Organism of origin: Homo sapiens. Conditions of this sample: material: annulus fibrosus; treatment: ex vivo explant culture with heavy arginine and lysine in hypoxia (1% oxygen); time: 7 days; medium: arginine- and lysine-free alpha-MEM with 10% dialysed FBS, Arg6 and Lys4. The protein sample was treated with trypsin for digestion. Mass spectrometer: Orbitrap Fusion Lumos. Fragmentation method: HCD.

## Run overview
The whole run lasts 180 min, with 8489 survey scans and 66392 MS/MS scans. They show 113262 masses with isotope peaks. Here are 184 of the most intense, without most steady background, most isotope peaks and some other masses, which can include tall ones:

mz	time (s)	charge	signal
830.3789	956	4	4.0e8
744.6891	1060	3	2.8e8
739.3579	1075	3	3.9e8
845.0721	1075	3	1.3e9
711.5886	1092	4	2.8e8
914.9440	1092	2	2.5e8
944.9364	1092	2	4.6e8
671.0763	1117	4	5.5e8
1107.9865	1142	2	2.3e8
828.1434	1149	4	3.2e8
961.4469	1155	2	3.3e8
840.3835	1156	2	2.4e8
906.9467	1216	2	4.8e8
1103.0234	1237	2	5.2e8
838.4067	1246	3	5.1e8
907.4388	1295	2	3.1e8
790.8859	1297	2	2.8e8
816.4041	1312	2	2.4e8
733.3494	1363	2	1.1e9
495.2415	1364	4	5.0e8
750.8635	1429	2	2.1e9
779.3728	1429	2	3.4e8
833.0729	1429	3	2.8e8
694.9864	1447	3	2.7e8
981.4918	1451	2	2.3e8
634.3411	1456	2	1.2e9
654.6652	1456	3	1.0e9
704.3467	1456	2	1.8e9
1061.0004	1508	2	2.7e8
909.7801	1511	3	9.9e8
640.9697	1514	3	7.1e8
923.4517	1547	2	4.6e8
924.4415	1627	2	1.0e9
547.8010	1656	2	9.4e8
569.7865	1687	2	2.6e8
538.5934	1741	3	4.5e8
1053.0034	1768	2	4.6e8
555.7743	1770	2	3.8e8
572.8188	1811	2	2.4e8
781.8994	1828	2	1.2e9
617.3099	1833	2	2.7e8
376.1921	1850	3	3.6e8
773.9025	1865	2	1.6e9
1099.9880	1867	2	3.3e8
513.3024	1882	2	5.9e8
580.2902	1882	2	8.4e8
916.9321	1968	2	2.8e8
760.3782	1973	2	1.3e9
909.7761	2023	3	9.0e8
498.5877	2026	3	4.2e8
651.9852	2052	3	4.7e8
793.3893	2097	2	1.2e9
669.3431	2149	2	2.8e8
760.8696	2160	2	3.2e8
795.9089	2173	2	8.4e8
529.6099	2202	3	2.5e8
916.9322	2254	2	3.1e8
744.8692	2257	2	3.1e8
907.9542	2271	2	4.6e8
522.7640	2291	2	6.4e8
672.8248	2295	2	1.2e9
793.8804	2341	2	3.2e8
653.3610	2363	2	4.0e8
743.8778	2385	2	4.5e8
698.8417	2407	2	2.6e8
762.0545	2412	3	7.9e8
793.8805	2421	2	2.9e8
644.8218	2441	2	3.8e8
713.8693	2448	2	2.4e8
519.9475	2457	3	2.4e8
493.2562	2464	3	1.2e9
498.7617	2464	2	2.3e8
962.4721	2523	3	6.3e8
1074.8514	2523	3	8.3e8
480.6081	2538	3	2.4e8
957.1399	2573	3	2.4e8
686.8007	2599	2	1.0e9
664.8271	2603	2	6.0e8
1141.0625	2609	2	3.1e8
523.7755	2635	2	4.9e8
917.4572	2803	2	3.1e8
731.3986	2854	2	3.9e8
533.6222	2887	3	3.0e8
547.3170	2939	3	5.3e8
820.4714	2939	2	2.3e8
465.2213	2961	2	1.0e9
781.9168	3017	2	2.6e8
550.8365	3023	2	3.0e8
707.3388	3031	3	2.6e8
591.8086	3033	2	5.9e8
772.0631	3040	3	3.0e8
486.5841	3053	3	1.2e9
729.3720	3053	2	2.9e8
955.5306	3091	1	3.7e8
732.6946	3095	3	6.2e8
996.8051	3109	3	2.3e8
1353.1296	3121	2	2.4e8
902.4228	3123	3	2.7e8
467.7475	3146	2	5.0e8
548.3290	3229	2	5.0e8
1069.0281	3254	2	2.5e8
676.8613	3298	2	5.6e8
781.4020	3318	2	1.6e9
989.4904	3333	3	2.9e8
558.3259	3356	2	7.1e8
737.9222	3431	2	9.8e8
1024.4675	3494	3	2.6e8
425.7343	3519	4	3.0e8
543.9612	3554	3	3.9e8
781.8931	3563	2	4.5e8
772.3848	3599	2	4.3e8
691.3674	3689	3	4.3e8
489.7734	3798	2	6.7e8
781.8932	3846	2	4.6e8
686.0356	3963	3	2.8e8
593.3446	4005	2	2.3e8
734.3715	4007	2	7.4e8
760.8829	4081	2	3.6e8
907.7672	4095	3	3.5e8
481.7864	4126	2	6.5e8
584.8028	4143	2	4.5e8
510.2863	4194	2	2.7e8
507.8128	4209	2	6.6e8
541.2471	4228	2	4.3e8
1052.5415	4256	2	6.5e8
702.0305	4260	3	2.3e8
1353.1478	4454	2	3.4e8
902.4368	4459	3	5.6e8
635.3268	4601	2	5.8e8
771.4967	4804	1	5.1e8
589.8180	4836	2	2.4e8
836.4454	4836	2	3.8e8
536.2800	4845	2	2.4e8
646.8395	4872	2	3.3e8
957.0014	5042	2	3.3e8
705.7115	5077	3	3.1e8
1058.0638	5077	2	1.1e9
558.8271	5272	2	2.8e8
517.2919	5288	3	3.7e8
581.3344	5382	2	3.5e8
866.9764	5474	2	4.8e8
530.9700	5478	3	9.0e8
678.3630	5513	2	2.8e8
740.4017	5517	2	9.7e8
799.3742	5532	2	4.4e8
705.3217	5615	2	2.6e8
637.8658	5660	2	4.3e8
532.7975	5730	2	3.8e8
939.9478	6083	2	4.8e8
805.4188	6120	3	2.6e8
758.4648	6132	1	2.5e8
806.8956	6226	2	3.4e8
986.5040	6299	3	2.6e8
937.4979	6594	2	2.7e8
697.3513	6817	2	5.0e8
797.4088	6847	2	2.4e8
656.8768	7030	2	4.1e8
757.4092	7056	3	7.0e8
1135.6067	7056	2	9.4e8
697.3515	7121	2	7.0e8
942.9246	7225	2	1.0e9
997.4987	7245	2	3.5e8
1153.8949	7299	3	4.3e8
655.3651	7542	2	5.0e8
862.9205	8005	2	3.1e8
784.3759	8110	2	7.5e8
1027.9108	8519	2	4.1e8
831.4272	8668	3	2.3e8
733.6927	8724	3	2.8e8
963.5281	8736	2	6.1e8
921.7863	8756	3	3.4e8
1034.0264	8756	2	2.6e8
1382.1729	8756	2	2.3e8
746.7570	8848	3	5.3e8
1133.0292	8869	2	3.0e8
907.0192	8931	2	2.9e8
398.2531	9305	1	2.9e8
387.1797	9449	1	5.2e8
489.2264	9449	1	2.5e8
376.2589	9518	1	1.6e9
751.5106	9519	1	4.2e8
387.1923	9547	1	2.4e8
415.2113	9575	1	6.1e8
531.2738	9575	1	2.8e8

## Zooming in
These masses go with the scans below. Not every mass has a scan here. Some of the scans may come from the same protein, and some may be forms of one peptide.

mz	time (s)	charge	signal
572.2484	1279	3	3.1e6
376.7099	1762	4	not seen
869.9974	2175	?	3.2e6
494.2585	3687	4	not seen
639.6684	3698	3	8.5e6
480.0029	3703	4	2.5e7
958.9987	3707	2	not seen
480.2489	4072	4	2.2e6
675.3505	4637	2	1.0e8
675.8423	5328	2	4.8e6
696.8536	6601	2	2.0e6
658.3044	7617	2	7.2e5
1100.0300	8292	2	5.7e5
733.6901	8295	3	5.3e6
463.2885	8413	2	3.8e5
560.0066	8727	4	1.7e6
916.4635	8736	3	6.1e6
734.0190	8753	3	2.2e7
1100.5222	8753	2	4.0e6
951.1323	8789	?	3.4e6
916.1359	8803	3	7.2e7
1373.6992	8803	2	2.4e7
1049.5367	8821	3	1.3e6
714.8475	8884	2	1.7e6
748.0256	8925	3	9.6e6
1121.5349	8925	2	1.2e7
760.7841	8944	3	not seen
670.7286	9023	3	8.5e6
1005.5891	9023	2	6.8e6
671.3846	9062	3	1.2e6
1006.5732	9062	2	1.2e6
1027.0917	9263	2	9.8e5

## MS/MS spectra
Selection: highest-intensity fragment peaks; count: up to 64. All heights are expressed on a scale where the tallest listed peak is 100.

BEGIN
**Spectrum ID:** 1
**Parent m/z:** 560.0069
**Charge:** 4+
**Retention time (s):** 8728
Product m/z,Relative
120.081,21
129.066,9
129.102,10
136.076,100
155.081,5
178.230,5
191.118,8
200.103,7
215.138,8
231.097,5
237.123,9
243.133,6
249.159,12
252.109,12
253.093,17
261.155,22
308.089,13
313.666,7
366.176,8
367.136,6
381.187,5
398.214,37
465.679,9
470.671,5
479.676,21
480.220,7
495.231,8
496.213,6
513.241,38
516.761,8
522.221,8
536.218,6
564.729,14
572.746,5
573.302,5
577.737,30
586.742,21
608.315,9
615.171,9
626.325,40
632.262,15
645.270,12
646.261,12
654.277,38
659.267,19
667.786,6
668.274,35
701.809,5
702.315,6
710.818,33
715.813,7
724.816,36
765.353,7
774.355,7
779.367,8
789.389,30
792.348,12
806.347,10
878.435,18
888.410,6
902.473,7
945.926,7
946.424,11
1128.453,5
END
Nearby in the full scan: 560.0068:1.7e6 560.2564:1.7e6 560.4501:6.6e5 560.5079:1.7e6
Match: AGAFDDLTELTYLYLDHNK, carrying a calcium ion in place of two protons (+37.947 Da) at an undetermined site
How sure: 90%
Protein: Chondroadherin (CHAD, O15335)
Fragment annotation: {"immonium F": 120.081, "b(2)": 129.066, "y(1)-H2O": 129.102, "immonium Y": 136.076, "b(3)": 200.103, "y(2)": 261.155, "y(5)^2": 313.666, "int(LDH)": 366.176, "int(DHN)": 367.136, "y(3)-NH3": 381.187, "y(3)": 398.214, "int(LDHN)": 480.220, "y(4)-H2O": 495.231, "y(4)-NH3": 496.213, "y(4)": 513.241, "y(5)-H2O": 608.315, "y(5)": 626.325, "y(12)-H2O^2": 765.353, "y(12)^2": 774.355, "y(6)": 789.389, "y(14)^2": 888.410, "y(7)": 902.473, "y(15)^2": 945.926, "y(15)^2 isotope": 946.424}

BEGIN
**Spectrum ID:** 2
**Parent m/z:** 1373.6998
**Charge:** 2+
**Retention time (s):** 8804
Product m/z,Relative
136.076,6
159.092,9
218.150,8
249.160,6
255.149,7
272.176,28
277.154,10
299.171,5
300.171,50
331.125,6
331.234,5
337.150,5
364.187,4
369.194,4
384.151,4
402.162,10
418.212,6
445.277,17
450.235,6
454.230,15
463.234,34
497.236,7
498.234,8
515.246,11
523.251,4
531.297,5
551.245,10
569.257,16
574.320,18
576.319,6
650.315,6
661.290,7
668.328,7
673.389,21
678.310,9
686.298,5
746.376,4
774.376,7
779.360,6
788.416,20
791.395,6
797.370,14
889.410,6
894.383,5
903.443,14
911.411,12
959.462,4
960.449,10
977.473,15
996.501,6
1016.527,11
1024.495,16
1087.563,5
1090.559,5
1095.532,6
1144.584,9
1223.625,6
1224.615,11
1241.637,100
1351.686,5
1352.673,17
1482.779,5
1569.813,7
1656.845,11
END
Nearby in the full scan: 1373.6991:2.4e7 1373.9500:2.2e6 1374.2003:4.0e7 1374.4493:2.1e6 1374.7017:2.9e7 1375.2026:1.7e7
Match: WLYLSENALSSLQPGALDDVENLAK
How sure: 99%
Protein: Chondroadherin (CHAD, O15335)
Fragment annotation: {"immonium Y": 136.076, "immonium W": 159.092, "y(2)": 218.150, "int(LY-CO)": 249.160, "a(2)": 272.176, "int(LY)": 277.154, "int(NAL)": 299.171, "b(2)": 300.171, "int(SEN)": 331.125, "y(3)": 331.234, "int(YLS)": 364.187, "int(SENA)": 402.162, "y(4)": 445.277, "int(PGALD)": 454.230, "b(3)": 463.234, "int(PGALDD)": 569.257, "y(5)": 574.320, "b(4)": 576.319, "y(6)": 673.389, "b(6)-H2O": 774.376, "y(7)": 788.416, "b(7)-NH3": 889.410, "y(8)": 903.443, "b(8)-H2O": 959.462, "b(8)-NH3": 960.449, "b(8)": 977.473, "y(9)": 1016.527, "y(10)": 1087.563, "b(9)": 1090.559, "y(11)": 1144.584, "y(12)-H2O": 1223.625, "y(12)-NH3": 1224.615, "y(12)": 1241.637, "y(13)-H2O": 1351.686, "y(13)-NH3": 1352.673, "y(14)": 1482.779, "y(15)": 1569.813, "y(16)": 1656.845}

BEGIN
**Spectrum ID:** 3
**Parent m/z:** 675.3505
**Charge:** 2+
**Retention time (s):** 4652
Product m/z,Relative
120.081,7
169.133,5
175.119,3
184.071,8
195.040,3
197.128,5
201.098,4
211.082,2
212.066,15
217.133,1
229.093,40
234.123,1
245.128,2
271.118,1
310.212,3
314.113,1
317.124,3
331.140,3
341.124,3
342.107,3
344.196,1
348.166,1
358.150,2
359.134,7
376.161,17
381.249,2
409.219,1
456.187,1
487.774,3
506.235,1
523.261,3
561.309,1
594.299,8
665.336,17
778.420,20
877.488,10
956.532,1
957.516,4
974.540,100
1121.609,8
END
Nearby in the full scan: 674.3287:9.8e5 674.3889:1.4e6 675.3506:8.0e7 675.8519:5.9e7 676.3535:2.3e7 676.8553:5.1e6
Match: NNFPVLAANSFR
How sure: 99%
Protein: Chondroadherin (CHAD, O15335)
Fragment annotation: {"immonium F": 120.081, "int(PV-CO)": 169.133, "y(1)": 175.119, "int(PV)": 197.128, "a(2)": 201.098, "b(2)-H2O": 211.082, "b(2)-NH3": 212.066, "int(FP-CO)": 217.133, "b(2)": 229.093, "int(FP)": 245.128, "int(PVL)": 310.212, "int(FPV)": 344.196, "a(3)": 348.166, "b(3)-H2O": 358.150, "b(3)-NH3": 359.134, "b(3)": 376.161, "int(PVLA)": 381.249, "y(3)": 409.219, "b(4)-NH3": 456.187, "y(9)^2": 487.774, "y(4)-NH3": 506.235, "y(4)": 523.261, "y(10)^2": 561.309, "y(5)": 594.299, "y(6)": 665.336, "y(7)": 778.420, "y(8)": 877.488, "y(9)-H2O": 956.532, "y(9)-NH3": 957.516, "y(9)": 974.540, "y(10)": 1121.609}

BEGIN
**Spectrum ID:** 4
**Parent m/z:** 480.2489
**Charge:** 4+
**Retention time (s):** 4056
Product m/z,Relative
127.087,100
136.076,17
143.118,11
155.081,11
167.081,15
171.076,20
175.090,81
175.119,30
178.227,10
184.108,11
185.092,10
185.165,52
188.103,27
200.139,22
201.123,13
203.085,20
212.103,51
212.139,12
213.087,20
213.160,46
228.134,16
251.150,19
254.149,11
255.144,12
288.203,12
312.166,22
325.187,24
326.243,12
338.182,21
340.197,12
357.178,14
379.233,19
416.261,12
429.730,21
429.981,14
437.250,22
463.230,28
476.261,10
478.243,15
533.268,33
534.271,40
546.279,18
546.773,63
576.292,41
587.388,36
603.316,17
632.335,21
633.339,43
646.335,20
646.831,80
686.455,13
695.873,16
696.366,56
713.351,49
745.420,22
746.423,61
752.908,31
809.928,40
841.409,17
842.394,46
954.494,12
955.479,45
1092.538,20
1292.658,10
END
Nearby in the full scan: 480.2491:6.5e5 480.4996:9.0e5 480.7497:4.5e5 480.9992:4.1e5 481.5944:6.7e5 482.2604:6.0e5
Match: AMPNLVSLHLQ[Deamidated]HC[Carbamidomethyl]QIR
How sure: 98%
Protein: Chondroadherin (CHAD, O15335)
Fragment annotation: {"a(2)": 175.090, "y(1)": 175.119, "b(2)": 203.085, "y(2)": 288.203, "int(PNL)": 325.187, "int(SLH)": 338.182, "y(5)^2": 357.178, "y(3)": 416.261, "y(14)^4": 429.730, "y(14)^4 isotope": 429.981, "int(VSLH)": 437.250, "y(7)^2": 478.243, "y(8)^2": 546.773, "y(4)": 576.292, "b(11)^2": 603.316, "y(10)^2": 646.831, "y(11)^2": 696.366, "y(12)^2": 752.908, "y(13)^2": 809.928, "y(6)": 842.394, "y(7)": 955.479, "y(8)": 1092.538, "y(10)": 1292.658}

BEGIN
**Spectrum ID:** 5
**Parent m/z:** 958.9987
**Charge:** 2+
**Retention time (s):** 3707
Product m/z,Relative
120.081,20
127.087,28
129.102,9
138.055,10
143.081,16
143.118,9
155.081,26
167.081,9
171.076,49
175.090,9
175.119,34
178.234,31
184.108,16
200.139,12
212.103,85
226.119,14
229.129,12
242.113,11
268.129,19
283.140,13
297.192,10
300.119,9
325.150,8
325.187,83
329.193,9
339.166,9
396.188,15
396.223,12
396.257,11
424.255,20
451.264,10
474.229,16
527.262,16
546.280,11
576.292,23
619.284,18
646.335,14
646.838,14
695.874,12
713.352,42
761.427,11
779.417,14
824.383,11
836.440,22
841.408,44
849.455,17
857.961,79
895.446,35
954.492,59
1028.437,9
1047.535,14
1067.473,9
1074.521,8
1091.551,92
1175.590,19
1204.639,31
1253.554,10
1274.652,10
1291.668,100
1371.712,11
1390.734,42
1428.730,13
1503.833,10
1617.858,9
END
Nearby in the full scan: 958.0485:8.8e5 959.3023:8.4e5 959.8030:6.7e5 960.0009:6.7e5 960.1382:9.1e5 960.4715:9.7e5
Against scan 4, the neutral mass is about 0.98 Da lighter. The peaks in common include scan 4's y(1) and y(4). Moved by the same mass, divided by the ion's charge: that scan's y(6) to 841.408, y(7) to 954.492, y(8) to 1091.551, y(8)^2 to 546.280, y(10) to 1291.668.
Match: AMPNLVSLHLQHC[Carbamidomethyl]QIR
How sure: 99%
Protein: Chondroadherin (CHAD, O15335)
Fragment annotation: {"a(2)": 175.090, "y(1)": 175.119, "int(PN-CO)": 184.108, "int(PN)": 212.103, "int(PNL)": 325.187, "int(PNLV)": 424.255, "int(SLHL)": 451.264, "b(5)": 527.262, "y(8)^2": 546.280, "y(4)": 576.292, "y(10)^2": 646.335, "y(10)^2 isotope": 646.838, "y(11)^2": 695.874, "y(6)-NH3": 824.383, "y(6)": 841.408, "y(14)-NH3^2": 849.455, "y(14)^2": 857.961, "y(7)": 954.492, "y(8)-NH3": 1074.521, "y(8)": 1091.551, "b(11)": 1204.639, "y(10)": 1291.668, "y(11)": 1390.734, "y(13)": 1617.858}

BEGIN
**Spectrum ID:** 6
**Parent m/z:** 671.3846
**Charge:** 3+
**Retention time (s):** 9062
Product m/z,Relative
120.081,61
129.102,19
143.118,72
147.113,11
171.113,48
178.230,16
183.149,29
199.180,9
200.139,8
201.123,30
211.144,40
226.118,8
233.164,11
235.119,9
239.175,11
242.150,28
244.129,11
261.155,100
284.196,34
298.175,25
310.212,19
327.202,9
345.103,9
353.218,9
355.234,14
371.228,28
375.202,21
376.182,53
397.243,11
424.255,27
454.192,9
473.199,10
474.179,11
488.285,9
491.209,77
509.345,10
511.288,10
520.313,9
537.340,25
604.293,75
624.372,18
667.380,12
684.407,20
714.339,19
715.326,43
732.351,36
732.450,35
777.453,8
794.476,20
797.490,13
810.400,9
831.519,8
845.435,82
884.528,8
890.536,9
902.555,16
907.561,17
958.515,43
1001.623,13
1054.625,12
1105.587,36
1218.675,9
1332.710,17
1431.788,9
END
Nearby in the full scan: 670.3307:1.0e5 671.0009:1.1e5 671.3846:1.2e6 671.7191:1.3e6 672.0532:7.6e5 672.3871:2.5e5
Match: GLLSPLVNLFILQLN[Deamidated]N[Deamidated]NK
How sure: 95%
Protein: Chondroadherin (CHAD, O15335)
Fragment annotation: {"immonium F": 120.081, "y(1)-H2O": 129.102, "a(2)": 143.118, "y(1)": 147.113, "b(2)": 171.113, "int(PL-CO)": 183.149, "int(LS)": 201.123, "int(PL)": 211.144, "int(LQ)": 242.150, "y(2)-NH3": 244.129, "y(2)": 261.155, "b(3)": 284.196, "int(LSP)": 298.175, "int(PLV)": 310.212, "int(LVN)": 327.202, "int(N[Deamidated]N[Deamidated]N)": 345.103, "b(4)-H2O": 353.218, "int(ILQ)": 355.234, "b(4)": 371.228, "int(NLF)": 375.202, "y(3)": 376.182, "int(SPLV)": 397.243, "int(PLVN)": 424.255, "y(4)-H2O": 473.199, "y(4)-NH3": 474.179, "int(NLFI)": 488.285, "y(4)": 491.209, "int(PLVNL)": 537.340, "y(5)": 604.293, "int(PLVNLF)": 684.407, "y(6)-NH3": 715.326, "y(6)": 732.351, "b(8)-NH3": 777.453, "b(8)": 794.476, "y(7)": 845.435, "b(9)-NH3": 890.536, "b(9)": 907.561, "y(8)": 958.515, "b(10)": 1054.625, "y(9)": 1105.587, "y(10)": 1218.675, "y(11)": 1332.710, "y(12)": 1431.788}

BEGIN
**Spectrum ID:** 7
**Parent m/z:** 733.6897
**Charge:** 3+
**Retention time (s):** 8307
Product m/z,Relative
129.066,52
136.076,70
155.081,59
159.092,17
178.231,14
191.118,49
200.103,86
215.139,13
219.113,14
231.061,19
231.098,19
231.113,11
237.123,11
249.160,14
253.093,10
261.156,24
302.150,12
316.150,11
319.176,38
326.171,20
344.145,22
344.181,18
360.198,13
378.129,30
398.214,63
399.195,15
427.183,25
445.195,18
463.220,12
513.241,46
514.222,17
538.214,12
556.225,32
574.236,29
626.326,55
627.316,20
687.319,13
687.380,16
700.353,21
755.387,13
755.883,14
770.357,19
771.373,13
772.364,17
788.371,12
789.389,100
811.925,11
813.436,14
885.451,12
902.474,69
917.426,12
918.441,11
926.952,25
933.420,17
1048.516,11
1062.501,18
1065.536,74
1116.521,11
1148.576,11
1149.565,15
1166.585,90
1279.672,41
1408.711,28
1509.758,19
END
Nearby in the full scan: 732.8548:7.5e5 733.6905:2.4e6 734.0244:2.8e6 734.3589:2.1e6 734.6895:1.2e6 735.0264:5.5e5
Against scan 1, this peptide measures about 37.95 Da lighter. Shared peaks include that scan's b(2), b(3), y(2), y(3), y(4), y(5), y(6) and y(7). Shifted by that mass, divided by the ion's charge: that scan's y(12)^2 to 755.387, y(15)^2 to 926.952.
Match: AGAFDDLTELTYLYLDHNK
How sure: 99%
Protein: Chondroadherin (CHAD, O15335)
Fragment annotation: {"b(2)": 129.066, "immonium Y": 136.076, "int(AF-CO)": 191.118, "b(3)": 200.103, "int(LT)": 215.139, "int(AF)": 219.113, "int(DD)": 231.061, "int(TE)": 231.098, "int(DH)": 253.093, "y(2)": 261.156, "int(LTE-H2O)": 326.171, "int(DDL)": 344.145, "int(LTE)": 344.181, "int(FDD)": 378.129, "y(3)": 398.214, "int(DDLT)": 445.195, "y(4)": 513.241, "y(5)": 626.326, "y(12)^2": 755.387, "y(12)^2 isotope": 755.883, "y(6)-H2O": 771.373, "y(6)-NH3": 772.364, "y(6)": 789.389, "y(13)^2": 811.925, "y(7)-NH3": 885.451, "y(7)": 902.474, "y(15)-NH3^2": 918.441, "y(15)^2": 926.952, "y(8)-NH3": 1048.516, "y(8)": 1065.536, "b(11)-H2O": 1116.521, "y(9)-H2O": 1148.576, "y(9)-NH3": 1149.565, "y(9)": 1166.585, "y(10)": 1279.672, "y(11)": 1408.711, "y(12)": 1509.758}

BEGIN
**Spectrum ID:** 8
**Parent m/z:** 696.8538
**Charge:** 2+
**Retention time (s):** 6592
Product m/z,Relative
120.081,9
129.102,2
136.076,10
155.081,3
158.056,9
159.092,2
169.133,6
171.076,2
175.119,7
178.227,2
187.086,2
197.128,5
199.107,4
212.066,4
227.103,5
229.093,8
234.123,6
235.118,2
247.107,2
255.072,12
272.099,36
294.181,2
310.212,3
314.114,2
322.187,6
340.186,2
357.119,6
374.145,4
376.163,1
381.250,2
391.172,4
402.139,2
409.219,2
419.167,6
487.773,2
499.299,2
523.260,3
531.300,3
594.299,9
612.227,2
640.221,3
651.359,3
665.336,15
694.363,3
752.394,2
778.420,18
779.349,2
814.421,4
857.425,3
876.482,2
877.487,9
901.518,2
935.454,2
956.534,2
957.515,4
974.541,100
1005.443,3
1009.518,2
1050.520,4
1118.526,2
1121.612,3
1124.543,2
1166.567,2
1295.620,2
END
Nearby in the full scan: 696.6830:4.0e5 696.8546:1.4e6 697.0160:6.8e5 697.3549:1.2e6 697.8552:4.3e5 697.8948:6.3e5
Compared with scan 3, the neutral mass is about 43.01 Da heavier. The peaks in common include that scan's y(4), y(5), y(6), y(7), y(8), y(9), y(9)^2 and y(10). Shifted by that mass: that scan's b(2) to 272.099, b(3) to 419.167.
Match: [Carbamyl]-NNFPVLAANSFR
How sure: 85%
Protein: Chondroadherin (CHAD, O15335)
Fragment annotation: {"immonium F": 120.081, "b(1)": 158.056, "int(PV-CO)": 169.133, "y(1)": 175.119, "int(PV)": 197.128, "b(2)-NH3": 255.072, "b(2)": 272.099, "int(PVL)": 310.212, "y(2)": 322.187, "int(PVLA)": 381.250, "a(3)": 391.172, "b(3)-NH3": 402.139, "y(3)": 409.219, "b(3)": 419.167, "y(9)^2": 487.773, "y(4)": 523.260, "y(5)": 594.299, "y(6)": 665.336, "y(7)": 778.420, "y(8)": 877.487, "y(9)-H2O": 956.534, "y(9)-NH3": 957.515, "y(9)": 974.541, "y(10)": 1121.612}

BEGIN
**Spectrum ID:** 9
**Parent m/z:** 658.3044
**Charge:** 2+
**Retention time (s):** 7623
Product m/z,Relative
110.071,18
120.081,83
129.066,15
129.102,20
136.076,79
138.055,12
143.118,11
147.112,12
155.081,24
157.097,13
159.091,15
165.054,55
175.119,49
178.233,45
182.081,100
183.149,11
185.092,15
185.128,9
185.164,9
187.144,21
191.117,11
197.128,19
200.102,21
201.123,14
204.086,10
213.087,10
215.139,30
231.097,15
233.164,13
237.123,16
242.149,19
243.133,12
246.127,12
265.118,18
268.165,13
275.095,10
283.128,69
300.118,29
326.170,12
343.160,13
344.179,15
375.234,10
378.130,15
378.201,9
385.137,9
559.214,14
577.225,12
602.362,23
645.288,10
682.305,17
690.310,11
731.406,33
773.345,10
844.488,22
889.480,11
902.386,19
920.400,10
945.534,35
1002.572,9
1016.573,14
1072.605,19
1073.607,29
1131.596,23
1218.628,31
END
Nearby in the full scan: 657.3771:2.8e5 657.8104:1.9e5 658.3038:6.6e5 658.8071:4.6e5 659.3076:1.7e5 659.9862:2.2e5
Compared with scan 7, this peptide measures about 883.45 Da lighter. The peaks in common include that scan's b(2) and b(3). Moved by the same mass: scan 7's y(8) to 182.081 (y(1) here), y(9) to 283.128 (y(2) here).
Match: AGAFDDLTELTY
How sure: 99%
Protein: Chondroadherin (CHAD, O15335)
Fragment annotation: {"immonium F": 120.081, "b(2)": 129.066, "immonium Y": 136.076, "y(1)": 182.081, "b(3)": 200.102, "y(2)-H2O": 265.118, "y(2)": 283.128, "int(LTE-H2O)": 326.170, "int(LTE)": 344.179, "int(FDD)": 378.130, "y(3)-H2O": 378.201, "b(6)-H2O": 559.214, "b(6)": 577.225, "b(7)": 690.310, "b(8)-H2O": 773.345, "b(9)-H2O": 902.386, "b(9)": 920.400}

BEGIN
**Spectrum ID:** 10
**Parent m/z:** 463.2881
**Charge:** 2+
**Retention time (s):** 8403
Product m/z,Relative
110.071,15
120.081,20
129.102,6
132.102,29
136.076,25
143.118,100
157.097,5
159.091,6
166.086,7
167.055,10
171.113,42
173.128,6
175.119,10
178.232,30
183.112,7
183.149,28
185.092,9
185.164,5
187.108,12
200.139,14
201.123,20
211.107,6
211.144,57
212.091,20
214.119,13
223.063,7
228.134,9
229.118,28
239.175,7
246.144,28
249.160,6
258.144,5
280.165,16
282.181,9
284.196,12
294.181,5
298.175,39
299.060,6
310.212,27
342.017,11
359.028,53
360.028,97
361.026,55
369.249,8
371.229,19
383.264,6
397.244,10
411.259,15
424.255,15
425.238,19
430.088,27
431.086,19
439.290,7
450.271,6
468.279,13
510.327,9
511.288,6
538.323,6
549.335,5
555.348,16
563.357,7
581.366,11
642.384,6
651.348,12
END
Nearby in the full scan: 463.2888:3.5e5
Compared with scan 6, the neutral mass is about 1086.57 Da lighter. The peaks in common include scan 6's b(2), b(3) and b(4). Moved by the same mass: scan 6's y(10) to 132.102 (y(1) here), y(11) to 246.144 (y(2) here).
Match: GLLSPLVNL
How sure: 99%
Protein: Chondroadherin (CHAD, O15335)
Fragment annotation: {"y(1)": 132.102, "a(2)": 143.118, "b(2)": 171.113, "y(2)-H2O": 228.134, "y(2)-NH3": 229.118, "y(2)": 246.144, "int(LSP-H2O)": 280.165, "b(3)": 284.196, "int(LSP)": 298.175, "int(PLV)": 310.212, "b(4)": 371.229, "int(SPLV)": 397.244, "int(LLSP)": 411.259, "int(PLVN)": 424.255, "b(5)-H2O": 450.271, "b(5)": 468.279, "y(5)-NH3": 538.323, "y(5)": 555.348, "b(6)-H2O": 563.357, "b(6)": 581.366, "y(6)": 642.384}

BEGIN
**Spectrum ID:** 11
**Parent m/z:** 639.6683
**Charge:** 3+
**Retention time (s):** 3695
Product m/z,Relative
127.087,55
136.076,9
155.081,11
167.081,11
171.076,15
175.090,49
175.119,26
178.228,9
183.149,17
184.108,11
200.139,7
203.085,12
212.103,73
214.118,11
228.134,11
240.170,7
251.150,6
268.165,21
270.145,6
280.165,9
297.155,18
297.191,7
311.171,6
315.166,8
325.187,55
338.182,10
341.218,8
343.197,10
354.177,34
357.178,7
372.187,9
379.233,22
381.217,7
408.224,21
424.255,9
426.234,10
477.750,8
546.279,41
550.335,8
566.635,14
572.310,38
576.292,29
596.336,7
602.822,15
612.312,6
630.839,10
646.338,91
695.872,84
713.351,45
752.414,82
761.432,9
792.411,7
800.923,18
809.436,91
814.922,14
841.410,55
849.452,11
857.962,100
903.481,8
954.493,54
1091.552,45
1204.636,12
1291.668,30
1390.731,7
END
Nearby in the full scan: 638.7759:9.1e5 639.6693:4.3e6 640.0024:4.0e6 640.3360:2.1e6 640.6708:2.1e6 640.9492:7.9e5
The same neutral mass as scan 5, at another charge and at about the same time. Shared peaks include scan 5's y(7), y(8), y(8)^2, y(10), y(10)^2, y(11), y(11)^2 and y(14)^2.
Match: AMPNLVSLHLQHC[Carbamidomethyl]QIR
How sure: 99%
Protein: Chondroadherin (CHAD, O15335)
Fragment annotation: {"a(2)": 175.090, "y(1)": 175.119, "int(PN-CO)": 184.108, "int(NL-CO)": 200.139, "b(2)": 203.085, "int(PN)": 212.103, "int(NL)": 228.134, "int(LH)": 251.150, "int(PNL)": 325.187, "int(SLH)": 338.182, "y(5)^2": 357.178, "int(PNLV)": 424.255, "y(7)^2": 477.750, "y(8)^2": 546.279, "y(14)^3": 572.310, "y(4)": 576.292, "y(10)^2": 646.338, "y(11)^2": 695.872, "y(12)^2": 752.414, "y(13)-NH3^2": 800.923, "y(13)^2": 809.436, "y(6)": 841.410, "y(14)-NH3^2": 849.452, "y(14)^2": 857.962, "y(7)": 954.493, "y(8)": 1091.552, "y(10)": 1291.668, "y(11)": 1390.731}

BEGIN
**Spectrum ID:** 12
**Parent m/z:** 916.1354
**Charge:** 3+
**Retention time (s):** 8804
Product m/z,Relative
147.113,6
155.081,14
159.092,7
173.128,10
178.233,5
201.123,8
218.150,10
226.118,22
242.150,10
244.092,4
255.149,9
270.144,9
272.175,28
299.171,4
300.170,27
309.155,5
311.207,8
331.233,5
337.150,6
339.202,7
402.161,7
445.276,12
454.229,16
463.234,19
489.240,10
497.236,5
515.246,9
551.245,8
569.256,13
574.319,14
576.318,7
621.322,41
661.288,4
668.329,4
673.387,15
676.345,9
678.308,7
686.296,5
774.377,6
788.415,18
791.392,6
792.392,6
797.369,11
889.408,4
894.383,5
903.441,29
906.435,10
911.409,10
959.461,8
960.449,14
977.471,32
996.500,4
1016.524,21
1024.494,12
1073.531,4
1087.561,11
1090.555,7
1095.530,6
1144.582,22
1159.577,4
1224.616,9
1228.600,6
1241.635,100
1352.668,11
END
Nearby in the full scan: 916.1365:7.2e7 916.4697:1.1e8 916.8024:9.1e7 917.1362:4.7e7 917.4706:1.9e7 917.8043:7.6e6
The same neutral mass as scan 2, at another charge and at about the same time. The peaks in common include that scan's y(5), y(6), y(7), y(8), y(9), y(10), y(11) and y(12).
Match: WLYLSENALSSLQPGALDDVENLAK
How sure: 99%
Protein: Chondroadherin (CHAD, O15335)
Fragment annotation: {"y(1)": 147.113, "int(PG)": 155.081, "immonium W": 159.092, "y(2)-NH3": 201.123, "y(2)": 218.150, "int(QP)": 226.118, "int(LQ)": 242.150, "int(EN)": 244.092, "a(2)": 272.175, "int(NAL)": 299.171, "b(2)": 300.170, "y(3)": 331.233, "int(LQP)": 339.202, "int(SENA)": 402.161, "y(4)": 445.276, "int(PGALD)": 454.229, "b(3)": 463.234, "int(PGALDD)": 569.256, "y(5)": 574.319, "b(4)": 576.318, "y(12)^2": 621.322, "y(6)": 673.387, "y(13)-H2O^2": 676.345, "b(6)-H2O": 774.377, "y(7)": 788.415, "b(6)": 792.392, "b(7)-NH3": 889.408, "y(8)": 903.441, "b(7)": 906.435, "b(8)-H2O": 959.461, "b(8)-NH3": 960.449, "b(8)": 977.471, "y(9)": 1016.524, "b(9)-NH3": 1073.531, "y(10)": 1087.561, "b(9)": 1090.555, "y(11)": 1144.582, "b(10)-H2O": 1159.577, "y(12)-NH3": 1224.616, "y(12)": 1241.635, "y(13)-NH3": 1352.668}

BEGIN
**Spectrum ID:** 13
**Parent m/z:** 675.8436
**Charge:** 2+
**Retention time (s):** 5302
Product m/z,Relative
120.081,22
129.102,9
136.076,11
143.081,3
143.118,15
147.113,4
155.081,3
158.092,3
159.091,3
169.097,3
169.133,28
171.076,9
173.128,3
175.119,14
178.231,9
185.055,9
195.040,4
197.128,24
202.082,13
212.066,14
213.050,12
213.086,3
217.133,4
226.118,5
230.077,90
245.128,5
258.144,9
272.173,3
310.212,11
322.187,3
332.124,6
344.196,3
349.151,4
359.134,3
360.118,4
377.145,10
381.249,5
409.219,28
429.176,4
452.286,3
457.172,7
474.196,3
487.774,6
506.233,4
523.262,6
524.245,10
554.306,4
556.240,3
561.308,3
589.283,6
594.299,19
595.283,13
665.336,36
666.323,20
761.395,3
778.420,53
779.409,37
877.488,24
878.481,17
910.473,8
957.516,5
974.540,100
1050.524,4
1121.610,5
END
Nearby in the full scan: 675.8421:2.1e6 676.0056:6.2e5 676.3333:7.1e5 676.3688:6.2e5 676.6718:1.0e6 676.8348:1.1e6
Relative to scan 3, the neutral mass is about 0.99 Da heavier. Recurring here: scan 3's y(5), y(6), y(7), y(8), y(9), y(9)^2, y(10) and y(10)^2. Shifted by that mass: that scan's b(2) to 230.077, b(3) to 377.145.
Match: NN[Deamidated]FPVLAANSFR
How sure: 80%
Other contenders: N[Deamidated]NFPVLAANSFR 20%
Protein: Chondroadherin (CHAD, O15335)
Fragment annotation, assuming the first: {"immonium F": 120.081, "int(AA)": 143.081, "y(1)-NH3": 158.092, "int(PV-CO)": 169.133, "y(1)": 175.119, "int(PV)": 197.128, "a(2)": 202.082, "b(2)-H2O": 212.066, "b(2)-NH3": 213.050, "int(FP-CO)": 217.133, "b(2)": 230.077, "int(FP)": 245.128, "int(PVL)": 310.212, "y(2)": 322.187, "int(FPV)": 344.196, "a(3)": 349.151, "b(3)-H2O": 359.134, "b(3)-NH3": 360.118, "b(3)": 377.145, "int(PVLA)": 381.249, "y(3)": 409.219, "int(PVLAA)": 452.286, "b(4)-NH3": 457.172, "b(4)": 474.196, "y(9)^2": 487.774, "y(4)-NH3": 506.233, "y(4)": 523.262, "b(5)-NH3": 556.240, "y(10)^2": 561.308, "y(5)": 594.299, "y(6)": 665.336, "y(7)-NH3": 761.395, "y(7)": 778.420, "y(8)": 877.488, "y(9)-NH3": 957.516, "y(9)": 974.540, "y(10)": 1121.610}

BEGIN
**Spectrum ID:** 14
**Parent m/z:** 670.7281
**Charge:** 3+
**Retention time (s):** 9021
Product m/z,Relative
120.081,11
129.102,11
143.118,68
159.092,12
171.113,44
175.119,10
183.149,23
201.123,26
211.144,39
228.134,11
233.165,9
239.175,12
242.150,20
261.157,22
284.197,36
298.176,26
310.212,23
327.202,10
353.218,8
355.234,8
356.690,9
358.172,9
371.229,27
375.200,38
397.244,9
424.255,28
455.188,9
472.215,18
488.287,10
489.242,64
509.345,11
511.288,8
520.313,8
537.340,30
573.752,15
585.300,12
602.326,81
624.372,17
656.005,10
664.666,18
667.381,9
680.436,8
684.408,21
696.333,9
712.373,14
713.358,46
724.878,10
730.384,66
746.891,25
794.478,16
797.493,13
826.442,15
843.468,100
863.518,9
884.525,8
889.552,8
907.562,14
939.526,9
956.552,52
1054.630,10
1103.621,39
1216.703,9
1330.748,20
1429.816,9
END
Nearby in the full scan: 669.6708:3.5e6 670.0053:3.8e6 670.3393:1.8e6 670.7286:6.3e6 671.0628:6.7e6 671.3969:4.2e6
Against scan 6, this peptide measures about 1.97 Da lighter. Shared peaks include that scan's b(2), b(3), b(4), b(8), b(9), b(10) and y(2). Shifted by that mass: scan 6's y(4) to 489.242, y(5) to 602.326, y(6) to 730.384, y(7) to 843.468, y(8) to 956.552.
Match: GLLSPLVNLFILQLNNNK
How sure: 99%
Protein: Chondroadherin (CHAD, O15335)
Fragment annotation: {"immonium F": 120.081, "y(1)-H2O": 129.102, "a(2)": 143.118, "b(2)": 171.113, "int(PL-CO)": 183.149, "int(LS)": 201.123, "int(PL)": 211.144, "int(NL)": 228.134, "int(LQ)": 242.150, "y(2)": 261.157, "b(3)": 284.197, "int(LSP)": 298.176, "int(PLV)": 310.212, "int(LVN)": 327.202, "b(4)-H2O": 353.218, "int(ILQ)": 355.234, "y(3)-NH3": 358.172, "b(4)": 371.229, "y(3)": 375.200, "int(SPLV)": 397.244, "int(PLVN)": 424.255, "y(4)-NH3": 472.215, "int(NLFI)": 488.287, "y(4)": 489.242, "int(PLVNL)": 537.340, "y(5)-NH3": 585.300, "y(5)": 602.326, "b(7)": 680.436, "int(PLVNLF)": 684.408, "y(6)-NH3": 713.358, "y(6)": 730.384, "b(8)": 794.478, "y(7)-NH3": 826.442, "y(7)": 843.468, "b(9)-H2O": 889.552, "b(9)": 907.562, "y(8)-NH3": 939.526, "y(8)": 956.552, "b(10)": 1054.630, "y(9)": 1103.621, "y(10)": 1216.703, "y(11)": 1330.748, "y(12)": 1429.816}

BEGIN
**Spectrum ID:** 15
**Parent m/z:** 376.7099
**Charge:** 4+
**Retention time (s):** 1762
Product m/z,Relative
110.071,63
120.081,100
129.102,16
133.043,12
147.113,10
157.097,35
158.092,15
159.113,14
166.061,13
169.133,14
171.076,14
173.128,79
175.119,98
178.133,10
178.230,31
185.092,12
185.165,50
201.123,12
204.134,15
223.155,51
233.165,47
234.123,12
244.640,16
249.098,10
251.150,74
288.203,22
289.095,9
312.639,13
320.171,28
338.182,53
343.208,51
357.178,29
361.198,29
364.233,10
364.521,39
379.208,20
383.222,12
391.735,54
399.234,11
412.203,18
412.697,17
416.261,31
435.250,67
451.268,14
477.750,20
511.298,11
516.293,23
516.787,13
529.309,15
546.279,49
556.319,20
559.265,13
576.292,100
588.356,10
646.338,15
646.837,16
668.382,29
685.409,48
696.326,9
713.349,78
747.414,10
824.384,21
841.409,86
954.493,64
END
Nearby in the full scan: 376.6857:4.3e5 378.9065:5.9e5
Compared with scan 5, this peptide measures about 413.17 Da lighter. Shared peaks include scan 5's y(1), y(4), y(6), y(7), y(8)^2 and y(10)^2.
Match: LVSLHLQHC[Carbamidomethyl]QIR
How sure: 99%
Protein: Chondroadherin (CHAD, O15335)
Fragment annotation: {"immonium H": 110.071, "immonium C(cam)": 133.043, "y(1)-NH3": 158.092, "int(SL-CO)": 173.128, "y(1)": 175.119, "a(2)": 185.165, "int(SL)": 201.123, "int(LH-CO)": 223.155, "int(LH)": 251.150, "y(2)": 288.203, "int(C[Carbamidomethyl]Q)": 289.095, "int(SLH-H2O)": 320.171, "int(SLH)": 338.182, "y(5)^2": 357.178, "int(LHL)": 364.233, "y(8)^3": 364.521, "int(HLQ)": 379.208, "y(3)-NH3": 399.234, "y(6)-NH3^2": 412.697, "y(3)": 416.261, "int(SLHL)": 451.268, "y(7)^2": 477.750, "y(8)^2": 546.279, "y(4)-NH3": 559.265, "y(4)": 576.292, "y(10)^2": 646.338, "y(10)^2 isotope": 646.837, "y(5)-NH3": 696.326, "y(5)": 713.349, "y(6)-NH3": 824.384, "y(6)": 841.409, "y(7)": 954.493}

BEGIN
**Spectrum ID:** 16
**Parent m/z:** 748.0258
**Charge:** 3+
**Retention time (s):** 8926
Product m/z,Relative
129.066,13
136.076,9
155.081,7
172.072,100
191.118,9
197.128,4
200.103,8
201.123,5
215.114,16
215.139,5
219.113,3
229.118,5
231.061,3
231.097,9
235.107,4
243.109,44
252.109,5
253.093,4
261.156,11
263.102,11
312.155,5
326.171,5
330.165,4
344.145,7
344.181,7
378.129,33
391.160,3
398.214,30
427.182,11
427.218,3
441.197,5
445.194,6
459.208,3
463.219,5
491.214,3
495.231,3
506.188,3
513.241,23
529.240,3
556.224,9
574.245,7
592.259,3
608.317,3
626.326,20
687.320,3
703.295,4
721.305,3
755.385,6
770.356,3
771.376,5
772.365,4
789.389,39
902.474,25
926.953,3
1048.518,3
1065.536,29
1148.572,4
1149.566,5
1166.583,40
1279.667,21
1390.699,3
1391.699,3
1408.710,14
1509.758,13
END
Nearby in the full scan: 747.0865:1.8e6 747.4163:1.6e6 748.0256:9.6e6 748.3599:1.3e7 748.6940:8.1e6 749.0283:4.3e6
Relative to scan 7, the neutral mass is about 43.01 Da heavier. Shared peaks include scan 7's y(7), y(8), y(9), y(10), y(11), y(12), y(12)^2 and y(15)^2. Moved by the same mass: scan 7's b(2) to 172.072, b(3) to 243.109.
Match: [Carbamyl]-AGAFDDLTELTYLYLDHNK
How sure: 85%
Protein: Chondroadherin (CHAD, O15335)
Fragment annotation: {"int(GA)": 129.066, "immonium Y": 136.076, "b(2)": 172.072, "int(AF-CO)": 191.118, "int(LT-H2O)": 197.128, "int(DL-CO)": 201.123, "a(3)": 215.114, "int(LT)": 215.139, "int(AF)": 219.113, "int(DL)": 229.118, "int(DD)": 231.061, "int(TE)": 231.097, "int(FD-CO)": 235.107, "b(3)": 243.109, "int(HN)": 252.109, "int(DH)": 253.093, "y(2)": 261.156, "int(FD)": 263.102, "int(DLT-H2O)": 312.155, "int(LTE-H2O)": 326.171, "int(DLT)": 330.165, "int(DDL)": 344.145, "int(LTE)": 344.181, "int(FDD)": 378.129, "int(GAFD)": 391.160, "y(3)": 398.214, "int(DDLT)": 445.194, "int(DLTE)": 459.208, "int(FDDL)": 491.214, "y(4)-H2O": 495.231, "y(4)": 513.241, "int(YLDH)": 529.240, "y(5)-H2O": 608.317, "y(5)": 626.326, "y(12)^2": 755.385, "y(6)-H2O": 771.376, "y(6)-NH3": 772.365, "y(6)": 789.389, "y(7)": 902.474, "y(15)^2": 926.953, "y(8)-NH3": 1048.518, "y(8)": 1065.536, "y(9)-H2O": 1148.572, "y(9)-NH3": 1149.566, "y(9)": 1166.583, "y(10)": 1279.667, "y(11)-H2O": 1390.699, "y(11)-H2O isotope": 1391.699, "y(11)": 1408.710, "y(12)": 1509.758}

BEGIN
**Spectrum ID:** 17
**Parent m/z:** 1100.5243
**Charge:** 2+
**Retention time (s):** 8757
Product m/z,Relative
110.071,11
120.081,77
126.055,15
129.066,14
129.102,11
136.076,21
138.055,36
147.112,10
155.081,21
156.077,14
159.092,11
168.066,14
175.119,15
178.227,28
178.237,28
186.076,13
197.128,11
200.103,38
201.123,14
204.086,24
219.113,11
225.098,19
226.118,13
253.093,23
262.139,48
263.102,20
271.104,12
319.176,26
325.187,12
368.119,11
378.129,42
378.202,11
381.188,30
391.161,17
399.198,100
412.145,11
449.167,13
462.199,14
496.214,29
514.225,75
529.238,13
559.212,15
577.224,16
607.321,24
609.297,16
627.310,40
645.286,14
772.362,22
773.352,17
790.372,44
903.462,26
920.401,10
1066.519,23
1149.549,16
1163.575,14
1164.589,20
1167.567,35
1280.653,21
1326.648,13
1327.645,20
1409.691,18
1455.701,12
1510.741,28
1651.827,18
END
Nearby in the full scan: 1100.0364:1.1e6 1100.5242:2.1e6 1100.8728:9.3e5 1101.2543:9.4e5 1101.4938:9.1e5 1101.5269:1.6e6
Compared with scan 7, the neutral mass is about 0.99 Da heavier. The peaks in common include scan 7's b(2) and b(3). Shifted by that mass: that scan's y(2) to 262.139, y(3) to 399.198, y(4) to 514.225, y(5) to 627.310, y(6) to 790.372.
Match: AGAFDDLTELTYLYLDHN[Deamidated]K
How sure: 99%
Protein: Chondroadherin (CHAD, O15335)
Fragment annotation: {"immonium H": 110.071, "immonium F": 120.081, "b(2)": 129.066, "y(1)-H2O": 129.102, "immonium Y": 136.076, "y(1)": 147.112, "b(3)": 200.103, "int(AF)": 219.113, "int(DH-CO)": 225.098, "int(DH)": 253.093, "y(2)": 262.139, "int(FD)": 263.102, "int(DHN[Deamidated])": 368.119, "int(FDD)": 378.129, "int(LTY)": 378.202, "y(3)-H2O": 381.188, "int(GAFD)": 391.161, "y(3)": 399.198, "int(AFDD)": 449.167, "b(5)": 462.199, "y(4)-H2O": 496.214, "y(4)": 514.225, "int(YLDH)": 529.238, "b(6)-H2O": 559.212, "b(6)": 577.224, "y(5)-H2O": 609.297, "y(5)": 627.310, "y(6)-H2O": 772.362, "b(8)-H2O": 773.352, "y(6)": 790.372, "y(7)": 903.462, "b(9)": 920.401, "y(8)": 1066.519, "y(9)-H2O": 1149.549, "y(9)": 1167.567, "y(10)": 1280.653, "y(11)": 1409.691, "y(12)": 1510.741}

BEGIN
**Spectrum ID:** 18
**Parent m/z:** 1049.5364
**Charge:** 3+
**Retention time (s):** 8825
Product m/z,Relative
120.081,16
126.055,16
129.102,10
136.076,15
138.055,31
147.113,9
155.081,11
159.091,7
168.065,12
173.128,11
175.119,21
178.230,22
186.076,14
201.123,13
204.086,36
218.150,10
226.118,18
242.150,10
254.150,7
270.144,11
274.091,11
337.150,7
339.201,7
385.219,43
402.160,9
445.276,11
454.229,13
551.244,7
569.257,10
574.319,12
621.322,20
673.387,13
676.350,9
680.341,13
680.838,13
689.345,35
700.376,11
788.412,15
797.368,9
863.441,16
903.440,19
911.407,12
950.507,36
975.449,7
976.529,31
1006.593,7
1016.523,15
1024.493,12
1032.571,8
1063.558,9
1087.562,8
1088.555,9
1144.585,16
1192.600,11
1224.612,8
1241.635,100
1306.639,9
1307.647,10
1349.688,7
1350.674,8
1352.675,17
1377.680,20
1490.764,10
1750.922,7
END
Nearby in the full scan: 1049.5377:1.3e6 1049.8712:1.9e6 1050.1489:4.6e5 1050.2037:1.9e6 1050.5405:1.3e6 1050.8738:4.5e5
Against scan 2, the neutral mass is about 400.20 Da heavier. The peaks in common include scan 2's y(5), y(6), y(7), y(8), y(9), y(10), y(11) and y(12). Shifted by that mass: that scan's b(2) to 700.376 (b(5) here), b(3) to 863.441 (b(6) here), b(4) to 976.529 (b(7) here), b(8) to 1377.680 (b(11) here), b(9) to 1490.764 (b(12) here).
Match: DLRW[Oxidation]LYLSENALSSLQPGALDDVENLAK
How sure: 70%
Protein: Chondroadherin (CHAD, O15335), if the peptide is right
Fragment annotation: {"y(1)-H2O": 129.102, "immonium Y": 136.076, "y(1)": 147.113, "int(PG)": 155.081, "immonium W": 159.091, "a(2)": 201.123, "y(2)": 218.150, "int(QP)": 226.118, "int(LQ)": 242.150, "int(LQP)": 339.201, "b(3)": 385.219, "int(SENA)": 402.160, "y(4)": 445.276, "int(PGALD)": 454.229, "int(PGALDD)": 569.257, "y(5)": 574.319, "y(12)^2": 621.322, "y(6)": 673.387, "y(13)-H2O^2": 676.350, "b(11)-H2O^2": 680.341, "b(11)-H2O^2 isotope": 680.838, "b(11)^2": 689.345, "b(5)": 700.376, "y(7)": 788.412, "b(6)": 863.441, "y(8)": 903.440, "b(7)": 976.529, "y(9)": 1016.523, "b(8)": 1063.558, "y(10)": 1087.562, "y(11)": 1144.585, "b(9)": 1192.600, "y(12)-NH3": 1224.612, "y(12)": 1241.635, "b(10)": 1306.639, "b(10) isotope": 1307.647, "a(11)": 1349.688, "y(13)-NH3": 1352.675, "b(11)": 1377.680, "b(12)": 1490.764}

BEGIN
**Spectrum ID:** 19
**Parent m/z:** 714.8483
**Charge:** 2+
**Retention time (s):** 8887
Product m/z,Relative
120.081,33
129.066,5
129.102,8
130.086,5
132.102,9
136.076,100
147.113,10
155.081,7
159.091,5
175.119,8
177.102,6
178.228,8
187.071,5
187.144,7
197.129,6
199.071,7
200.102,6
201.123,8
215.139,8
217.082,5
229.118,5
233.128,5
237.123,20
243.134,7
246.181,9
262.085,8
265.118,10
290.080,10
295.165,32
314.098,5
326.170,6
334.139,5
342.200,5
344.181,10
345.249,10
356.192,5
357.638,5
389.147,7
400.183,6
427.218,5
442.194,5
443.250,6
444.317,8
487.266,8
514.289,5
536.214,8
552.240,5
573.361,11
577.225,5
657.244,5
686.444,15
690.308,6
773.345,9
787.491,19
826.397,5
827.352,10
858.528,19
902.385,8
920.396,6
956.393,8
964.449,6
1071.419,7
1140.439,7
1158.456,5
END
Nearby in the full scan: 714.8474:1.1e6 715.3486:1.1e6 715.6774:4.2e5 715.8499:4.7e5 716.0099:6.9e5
Against scan 9, this peptide measures about 113.09 Da heavier. Recurring here: that scan's b(2), b(3), b(6), b(7) and b(9). Shifted by that mass: that scan's y(1) to 295.165 (y(2) here).
Match: AGAFDDLTELTYL
How sure: 99%
Protein: Chondroadherin (CHAD, O15335)
Fragment annotation: {"immonium F": 120.081, "b(2)": 129.066, "y(1)": 132.102, "immonium Y": 136.076, "b(3)": 200.102, "y(2)": 295.165, "int(LTE-H2O)": 326.170, "int(AFD)": 334.139, "int(LTE)": 344.181, "b(6)": 577.225, "b(7)": 690.308, "b(8)-H2O": 773.345, "b(9)-H2O": 902.385, "b(9)": 920.396}

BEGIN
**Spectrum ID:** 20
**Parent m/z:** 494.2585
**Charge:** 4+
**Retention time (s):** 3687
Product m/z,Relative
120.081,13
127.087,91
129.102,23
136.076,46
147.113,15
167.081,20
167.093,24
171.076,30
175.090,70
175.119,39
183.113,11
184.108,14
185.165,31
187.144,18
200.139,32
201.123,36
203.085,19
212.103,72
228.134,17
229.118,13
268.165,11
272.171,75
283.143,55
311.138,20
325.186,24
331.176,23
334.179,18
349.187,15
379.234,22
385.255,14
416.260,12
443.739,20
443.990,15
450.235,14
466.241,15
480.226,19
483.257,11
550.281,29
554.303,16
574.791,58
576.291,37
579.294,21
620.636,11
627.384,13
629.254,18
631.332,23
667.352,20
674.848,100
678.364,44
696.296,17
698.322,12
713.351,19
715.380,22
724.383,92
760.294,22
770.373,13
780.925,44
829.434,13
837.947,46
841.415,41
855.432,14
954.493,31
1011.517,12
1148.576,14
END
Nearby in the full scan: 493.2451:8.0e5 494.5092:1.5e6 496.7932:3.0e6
Against scan 11, this peptide measures about 57.02 Da heavier. The peaks in common include that scan's b(2), y(1), y(4), y(6) and y(7). Moved by the same mass, divided by the ion's charge: scan 11's y(8) to 1148.576, y(8)^2 to 574.791, y(10)^2 to 674.848, y(11)^2 to 724.383, y(12)^2 to 780.925.
Match: AMPNLVSLH[Carbamidomethyl]LQHC[Carbamidomethyl]QIR
How sure: 70%
Protein: Chondroadherin (CHAD, O15335), if the peptide is right
Fragment annotation: {"a(2)": 175.090, "y(1)": 175.119, "b(2)": 203.085, "int(PNL)": 325.186, "y(3)": 416.260, "y(14)^4": 443.739, "y(14)^4 isotope": 443.990, "y(10)^3": 450.235, "y(11)^3": 483.257, "y(8)^2": 574.791, "y(4)": 576.291, "y(10)^2": 674.848, "y(5)": 713.351, "y(11)-H2O^2": 715.380, "y(11)^2": 724.383, "y(12)^2": 780.925, "y(13)-NH3^2": 829.434, "y(13)^2": 837.947, "y(6)": 841.415, "y(7)": 954.493, "y(8)": 1148.576}

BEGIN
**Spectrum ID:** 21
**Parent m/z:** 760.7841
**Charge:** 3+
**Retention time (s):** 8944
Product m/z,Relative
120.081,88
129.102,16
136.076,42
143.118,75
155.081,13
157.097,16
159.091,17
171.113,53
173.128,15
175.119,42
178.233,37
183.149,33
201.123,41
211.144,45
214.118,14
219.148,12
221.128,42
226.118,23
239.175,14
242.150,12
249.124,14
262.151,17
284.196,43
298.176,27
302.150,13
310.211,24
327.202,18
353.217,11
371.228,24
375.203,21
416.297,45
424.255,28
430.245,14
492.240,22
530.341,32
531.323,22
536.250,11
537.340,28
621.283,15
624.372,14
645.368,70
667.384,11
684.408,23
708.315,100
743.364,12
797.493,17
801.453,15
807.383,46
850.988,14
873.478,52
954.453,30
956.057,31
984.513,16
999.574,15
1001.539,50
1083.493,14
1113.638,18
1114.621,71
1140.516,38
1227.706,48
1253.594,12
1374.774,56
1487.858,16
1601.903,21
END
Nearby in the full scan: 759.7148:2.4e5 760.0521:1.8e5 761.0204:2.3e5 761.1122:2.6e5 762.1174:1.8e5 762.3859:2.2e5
Relative to scan 6, this peptide measures about 268.20 Da heavier. The peaks in common include scan 6's b(2), b(3) and b(4). Shifted by that mass: that scan's y(7) to 1113.638 (y(9) here).
Match: GLLSPLVNLFILQLNNN[Deamidated]KIR
How sure: 55%
Other contenders: GLLSPLVNLFILQLNN[Deamidated]NKIR 30%
Protein: Chondroadherin (CHAD, O15335)
Fragment annotation, assuming the first: {"immonium F": 120.081, "a(2)": 143.118, "b(2)": 171.113, "y(1)": 175.119, "b(3)": 284.196, "int(LSP)": 298.176, "int(PLV)": 310.211, "int(LVN)": 327.202, "b(4)-H2O": 353.217, "b(4)": 371.228, "int(NLF)": 375.203, "y(3)": 416.297, "int(PLVN)": 424.255, "y(4)": 531.323, "int(PLVNL)": 537.340, "y(5)": 645.368, "int(PLVNLF)": 684.408, "y(9)": 1113.638}

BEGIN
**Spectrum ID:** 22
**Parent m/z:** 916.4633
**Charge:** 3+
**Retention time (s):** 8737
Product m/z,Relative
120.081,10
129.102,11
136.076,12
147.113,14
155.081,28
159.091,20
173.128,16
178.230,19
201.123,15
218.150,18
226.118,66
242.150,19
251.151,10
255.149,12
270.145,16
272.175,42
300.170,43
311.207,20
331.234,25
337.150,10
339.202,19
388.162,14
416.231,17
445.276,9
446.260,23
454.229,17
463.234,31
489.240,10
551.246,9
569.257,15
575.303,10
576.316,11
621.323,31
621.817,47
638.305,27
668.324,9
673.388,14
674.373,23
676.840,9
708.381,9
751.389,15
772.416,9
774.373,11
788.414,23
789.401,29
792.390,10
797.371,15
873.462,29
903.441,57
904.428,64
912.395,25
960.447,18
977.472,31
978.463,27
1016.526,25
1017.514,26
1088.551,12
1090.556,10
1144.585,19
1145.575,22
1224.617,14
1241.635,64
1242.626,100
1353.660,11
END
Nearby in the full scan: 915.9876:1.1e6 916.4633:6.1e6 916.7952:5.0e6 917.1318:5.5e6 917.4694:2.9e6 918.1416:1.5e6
Compared with scan 2, this peptide measures about 0.98 Da heavier. The peaks in common include that scan's b(2), b(3), b(4), b(8), b(9), y(2) and y(3). Shifted by that mass: that scan's y(4) to 446.260, y(5) to 575.303, y(6) to 674.373, y(7) to 789.401, y(8) to 904.428.
Match: WLYLSENALSSLQPGALDDVEN[Deamidated]LAK
How sure: 98%
Protein: Chondroadherin (CHAD, O15335)
Fragment annotation: {"y(1)-H2O": 129.102, "immonium Y": 136.076, "y(1)": 147.113, "int(PG)": 155.081, "immonium W": 159.091, "y(2)-NH3": 201.123, "y(2)": 218.150, "int(QP)": 226.118, "int(LQ)": 242.150, "a(2)": 272.175, "b(2)": 300.170, "y(3)": 331.234, "int(LQP)": 339.202, "y(4)": 446.260, "int(PGALD)": 454.229, "b(3)": 463.234, "int(PGALDD)": 569.257, "y(5)": 575.303, "b(4)": 576.316, "y(12)^2": 621.817, "y(6)": 674.373, "y(13)-H2O^2": 676.840, "b(6)-H2O": 774.373, "y(7)": 789.401, "b(6)": 792.390, "y(8)": 904.428, "b(8)-NH3": 960.447, "b(8)": 977.472, "y(9)": 1017.514, "y(10)": 1088.551, "b(9)": 1090.556, "y(11)": 1145.575, "y(23)^2": 1224.617, "y(12)": 1242.626, "y(13)-NH3": 1353.660}

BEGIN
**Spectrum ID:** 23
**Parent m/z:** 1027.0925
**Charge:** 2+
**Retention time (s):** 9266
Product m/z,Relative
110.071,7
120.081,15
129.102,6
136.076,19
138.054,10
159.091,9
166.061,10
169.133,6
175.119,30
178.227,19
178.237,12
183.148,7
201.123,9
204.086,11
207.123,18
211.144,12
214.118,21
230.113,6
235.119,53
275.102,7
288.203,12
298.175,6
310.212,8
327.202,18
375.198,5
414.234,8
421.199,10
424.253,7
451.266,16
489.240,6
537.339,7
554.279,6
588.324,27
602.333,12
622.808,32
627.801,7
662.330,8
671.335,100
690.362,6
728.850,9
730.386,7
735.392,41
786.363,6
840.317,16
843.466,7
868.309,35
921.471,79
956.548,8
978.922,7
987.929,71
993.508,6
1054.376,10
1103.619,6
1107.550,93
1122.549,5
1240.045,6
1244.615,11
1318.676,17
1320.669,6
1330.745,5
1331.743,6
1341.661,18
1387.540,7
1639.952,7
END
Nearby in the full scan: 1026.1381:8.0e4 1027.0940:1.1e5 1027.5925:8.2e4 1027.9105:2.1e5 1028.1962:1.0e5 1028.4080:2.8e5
Match: [Carbamyl]-GLLSPLVNLFILQLNNNK
How sure: 40%
Protein: Chondroadherin (CHAD, O15335), if the peptide is right
Fragment annotation: {"immonium F": 120.081, "y(1)-H2O": 129.102, "b(2)": 214.118, "b(3)": 327.202, "y(3)": 375.198, "b(4)": 414.234, "y(4)": 489.240, "y(6)": 730.386, "y(7)": 843.466, "y(8)": 956.548, "y(9)": 1103.619, "y(11)": 1330.745, "y(11) isotope": 1331.743, "y(14)": 1639.952}

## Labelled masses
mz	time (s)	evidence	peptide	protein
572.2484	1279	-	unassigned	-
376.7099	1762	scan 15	LVSLHLQHC[Carbamidomethyl]QIR	CHAD
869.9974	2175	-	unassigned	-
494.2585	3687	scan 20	AMPNLVSLH[Carbamidomethyl]LQHC[Carbamidomethyl]QIR (uncertain)	CHAD, if the peptide is right
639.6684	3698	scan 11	AMPNLVSLHLQHC[Carbamidomethyl]QIR	CHAD
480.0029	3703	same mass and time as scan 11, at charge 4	AMPNLVSLHLQHC[Carbamidomethyl]QIR	CHAD
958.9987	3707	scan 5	AMPNLVSLHLQHC[Carbamidomethyl]QIR	CHAD
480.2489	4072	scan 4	AMPNLVSLHLQ[Deamidated]HC[Carbamidomethyl]QIR	CHAD
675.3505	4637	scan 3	NNFPVLAANSFR	CHAD
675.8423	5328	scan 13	NN[Deamidated]FPVLAANSFR (site uncertain)	CHAD
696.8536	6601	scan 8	[Carbamyl]-NNFPVLAANSFR	CHAD
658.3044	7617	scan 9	AGAFDDLTELTY	CHAD
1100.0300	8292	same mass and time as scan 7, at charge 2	AGAFDDLTELTYLYLDHNK	CHAD
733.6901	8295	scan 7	AGAFDDLTELTYLYLDHNK	CHAD
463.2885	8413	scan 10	GLLSPLVNL	CHAD
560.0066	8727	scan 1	AGAFDDLTELTYLYLDHNK with a calcium ion in place of two protons (+37.947 Da) (unlocalised)	CHAD
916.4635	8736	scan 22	WLYLSENALSSLQPGALDDVEN[Deamidated]LAK	CHAD
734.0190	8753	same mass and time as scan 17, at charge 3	AGAFDDLTELTYLYLDHN[Deamidated]K	CHAD
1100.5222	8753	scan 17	AGAFDDLTELTYLYLDHN[Deamidated]K	CHAD
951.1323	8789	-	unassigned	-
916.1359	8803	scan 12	WLYLSENALSSLQPGALDDVENLAK	CHAD
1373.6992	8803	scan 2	WLYLSENALSSLQPGALDDVENLAK	CHAD
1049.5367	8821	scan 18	DLRW[Oxidation]LYLSENALSSLQPGALDDVENLAK (uncertain)	CHAD, if the peptide is right
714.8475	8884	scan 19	AGAFDDLTELTYL	CHAD
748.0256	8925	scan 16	[Carbamyl]-AGAFDDLTELTYLYLDHNK	CHAD
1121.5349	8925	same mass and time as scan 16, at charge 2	[Carbamyl]-AGAFDDLTELTYLYLDHNK	CHAD
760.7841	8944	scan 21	GLLSPLVNLFILQLNNN[Deamidated]KIR (site uncertain)	CHAD
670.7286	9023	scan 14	GLLSPLVNLFILQLNNNK	CHAD
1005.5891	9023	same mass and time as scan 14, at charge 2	GLLSPLVNLFILQLNNNK	CHAD
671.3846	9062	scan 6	GLLSPLVNLFILQLN[Deamidated]N[Deamidated]NK	CHAD
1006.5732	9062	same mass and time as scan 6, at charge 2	GLLSPLVNLFILQLN[Deamidated]N[Deamidated]NK	CHAD
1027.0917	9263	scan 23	[Carbamyl]-GLLSPLVNLFILQLNNNK (only a guess)	CHAD, if the peptide is right

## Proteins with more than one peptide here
- Scans 1, 2, 3, 4, 5, 6, 7, 8, 9, 10, 11, 12, 13, 14, 15, 16, 17, 19, 21 and 22: 10 peptides of Chondroadherin (CHAD, O15335). These scans cover residues 61-88, 116-134, 141-160 and 175-199 of its 359 residues. Scans 18, 20 and 23 may belong here too.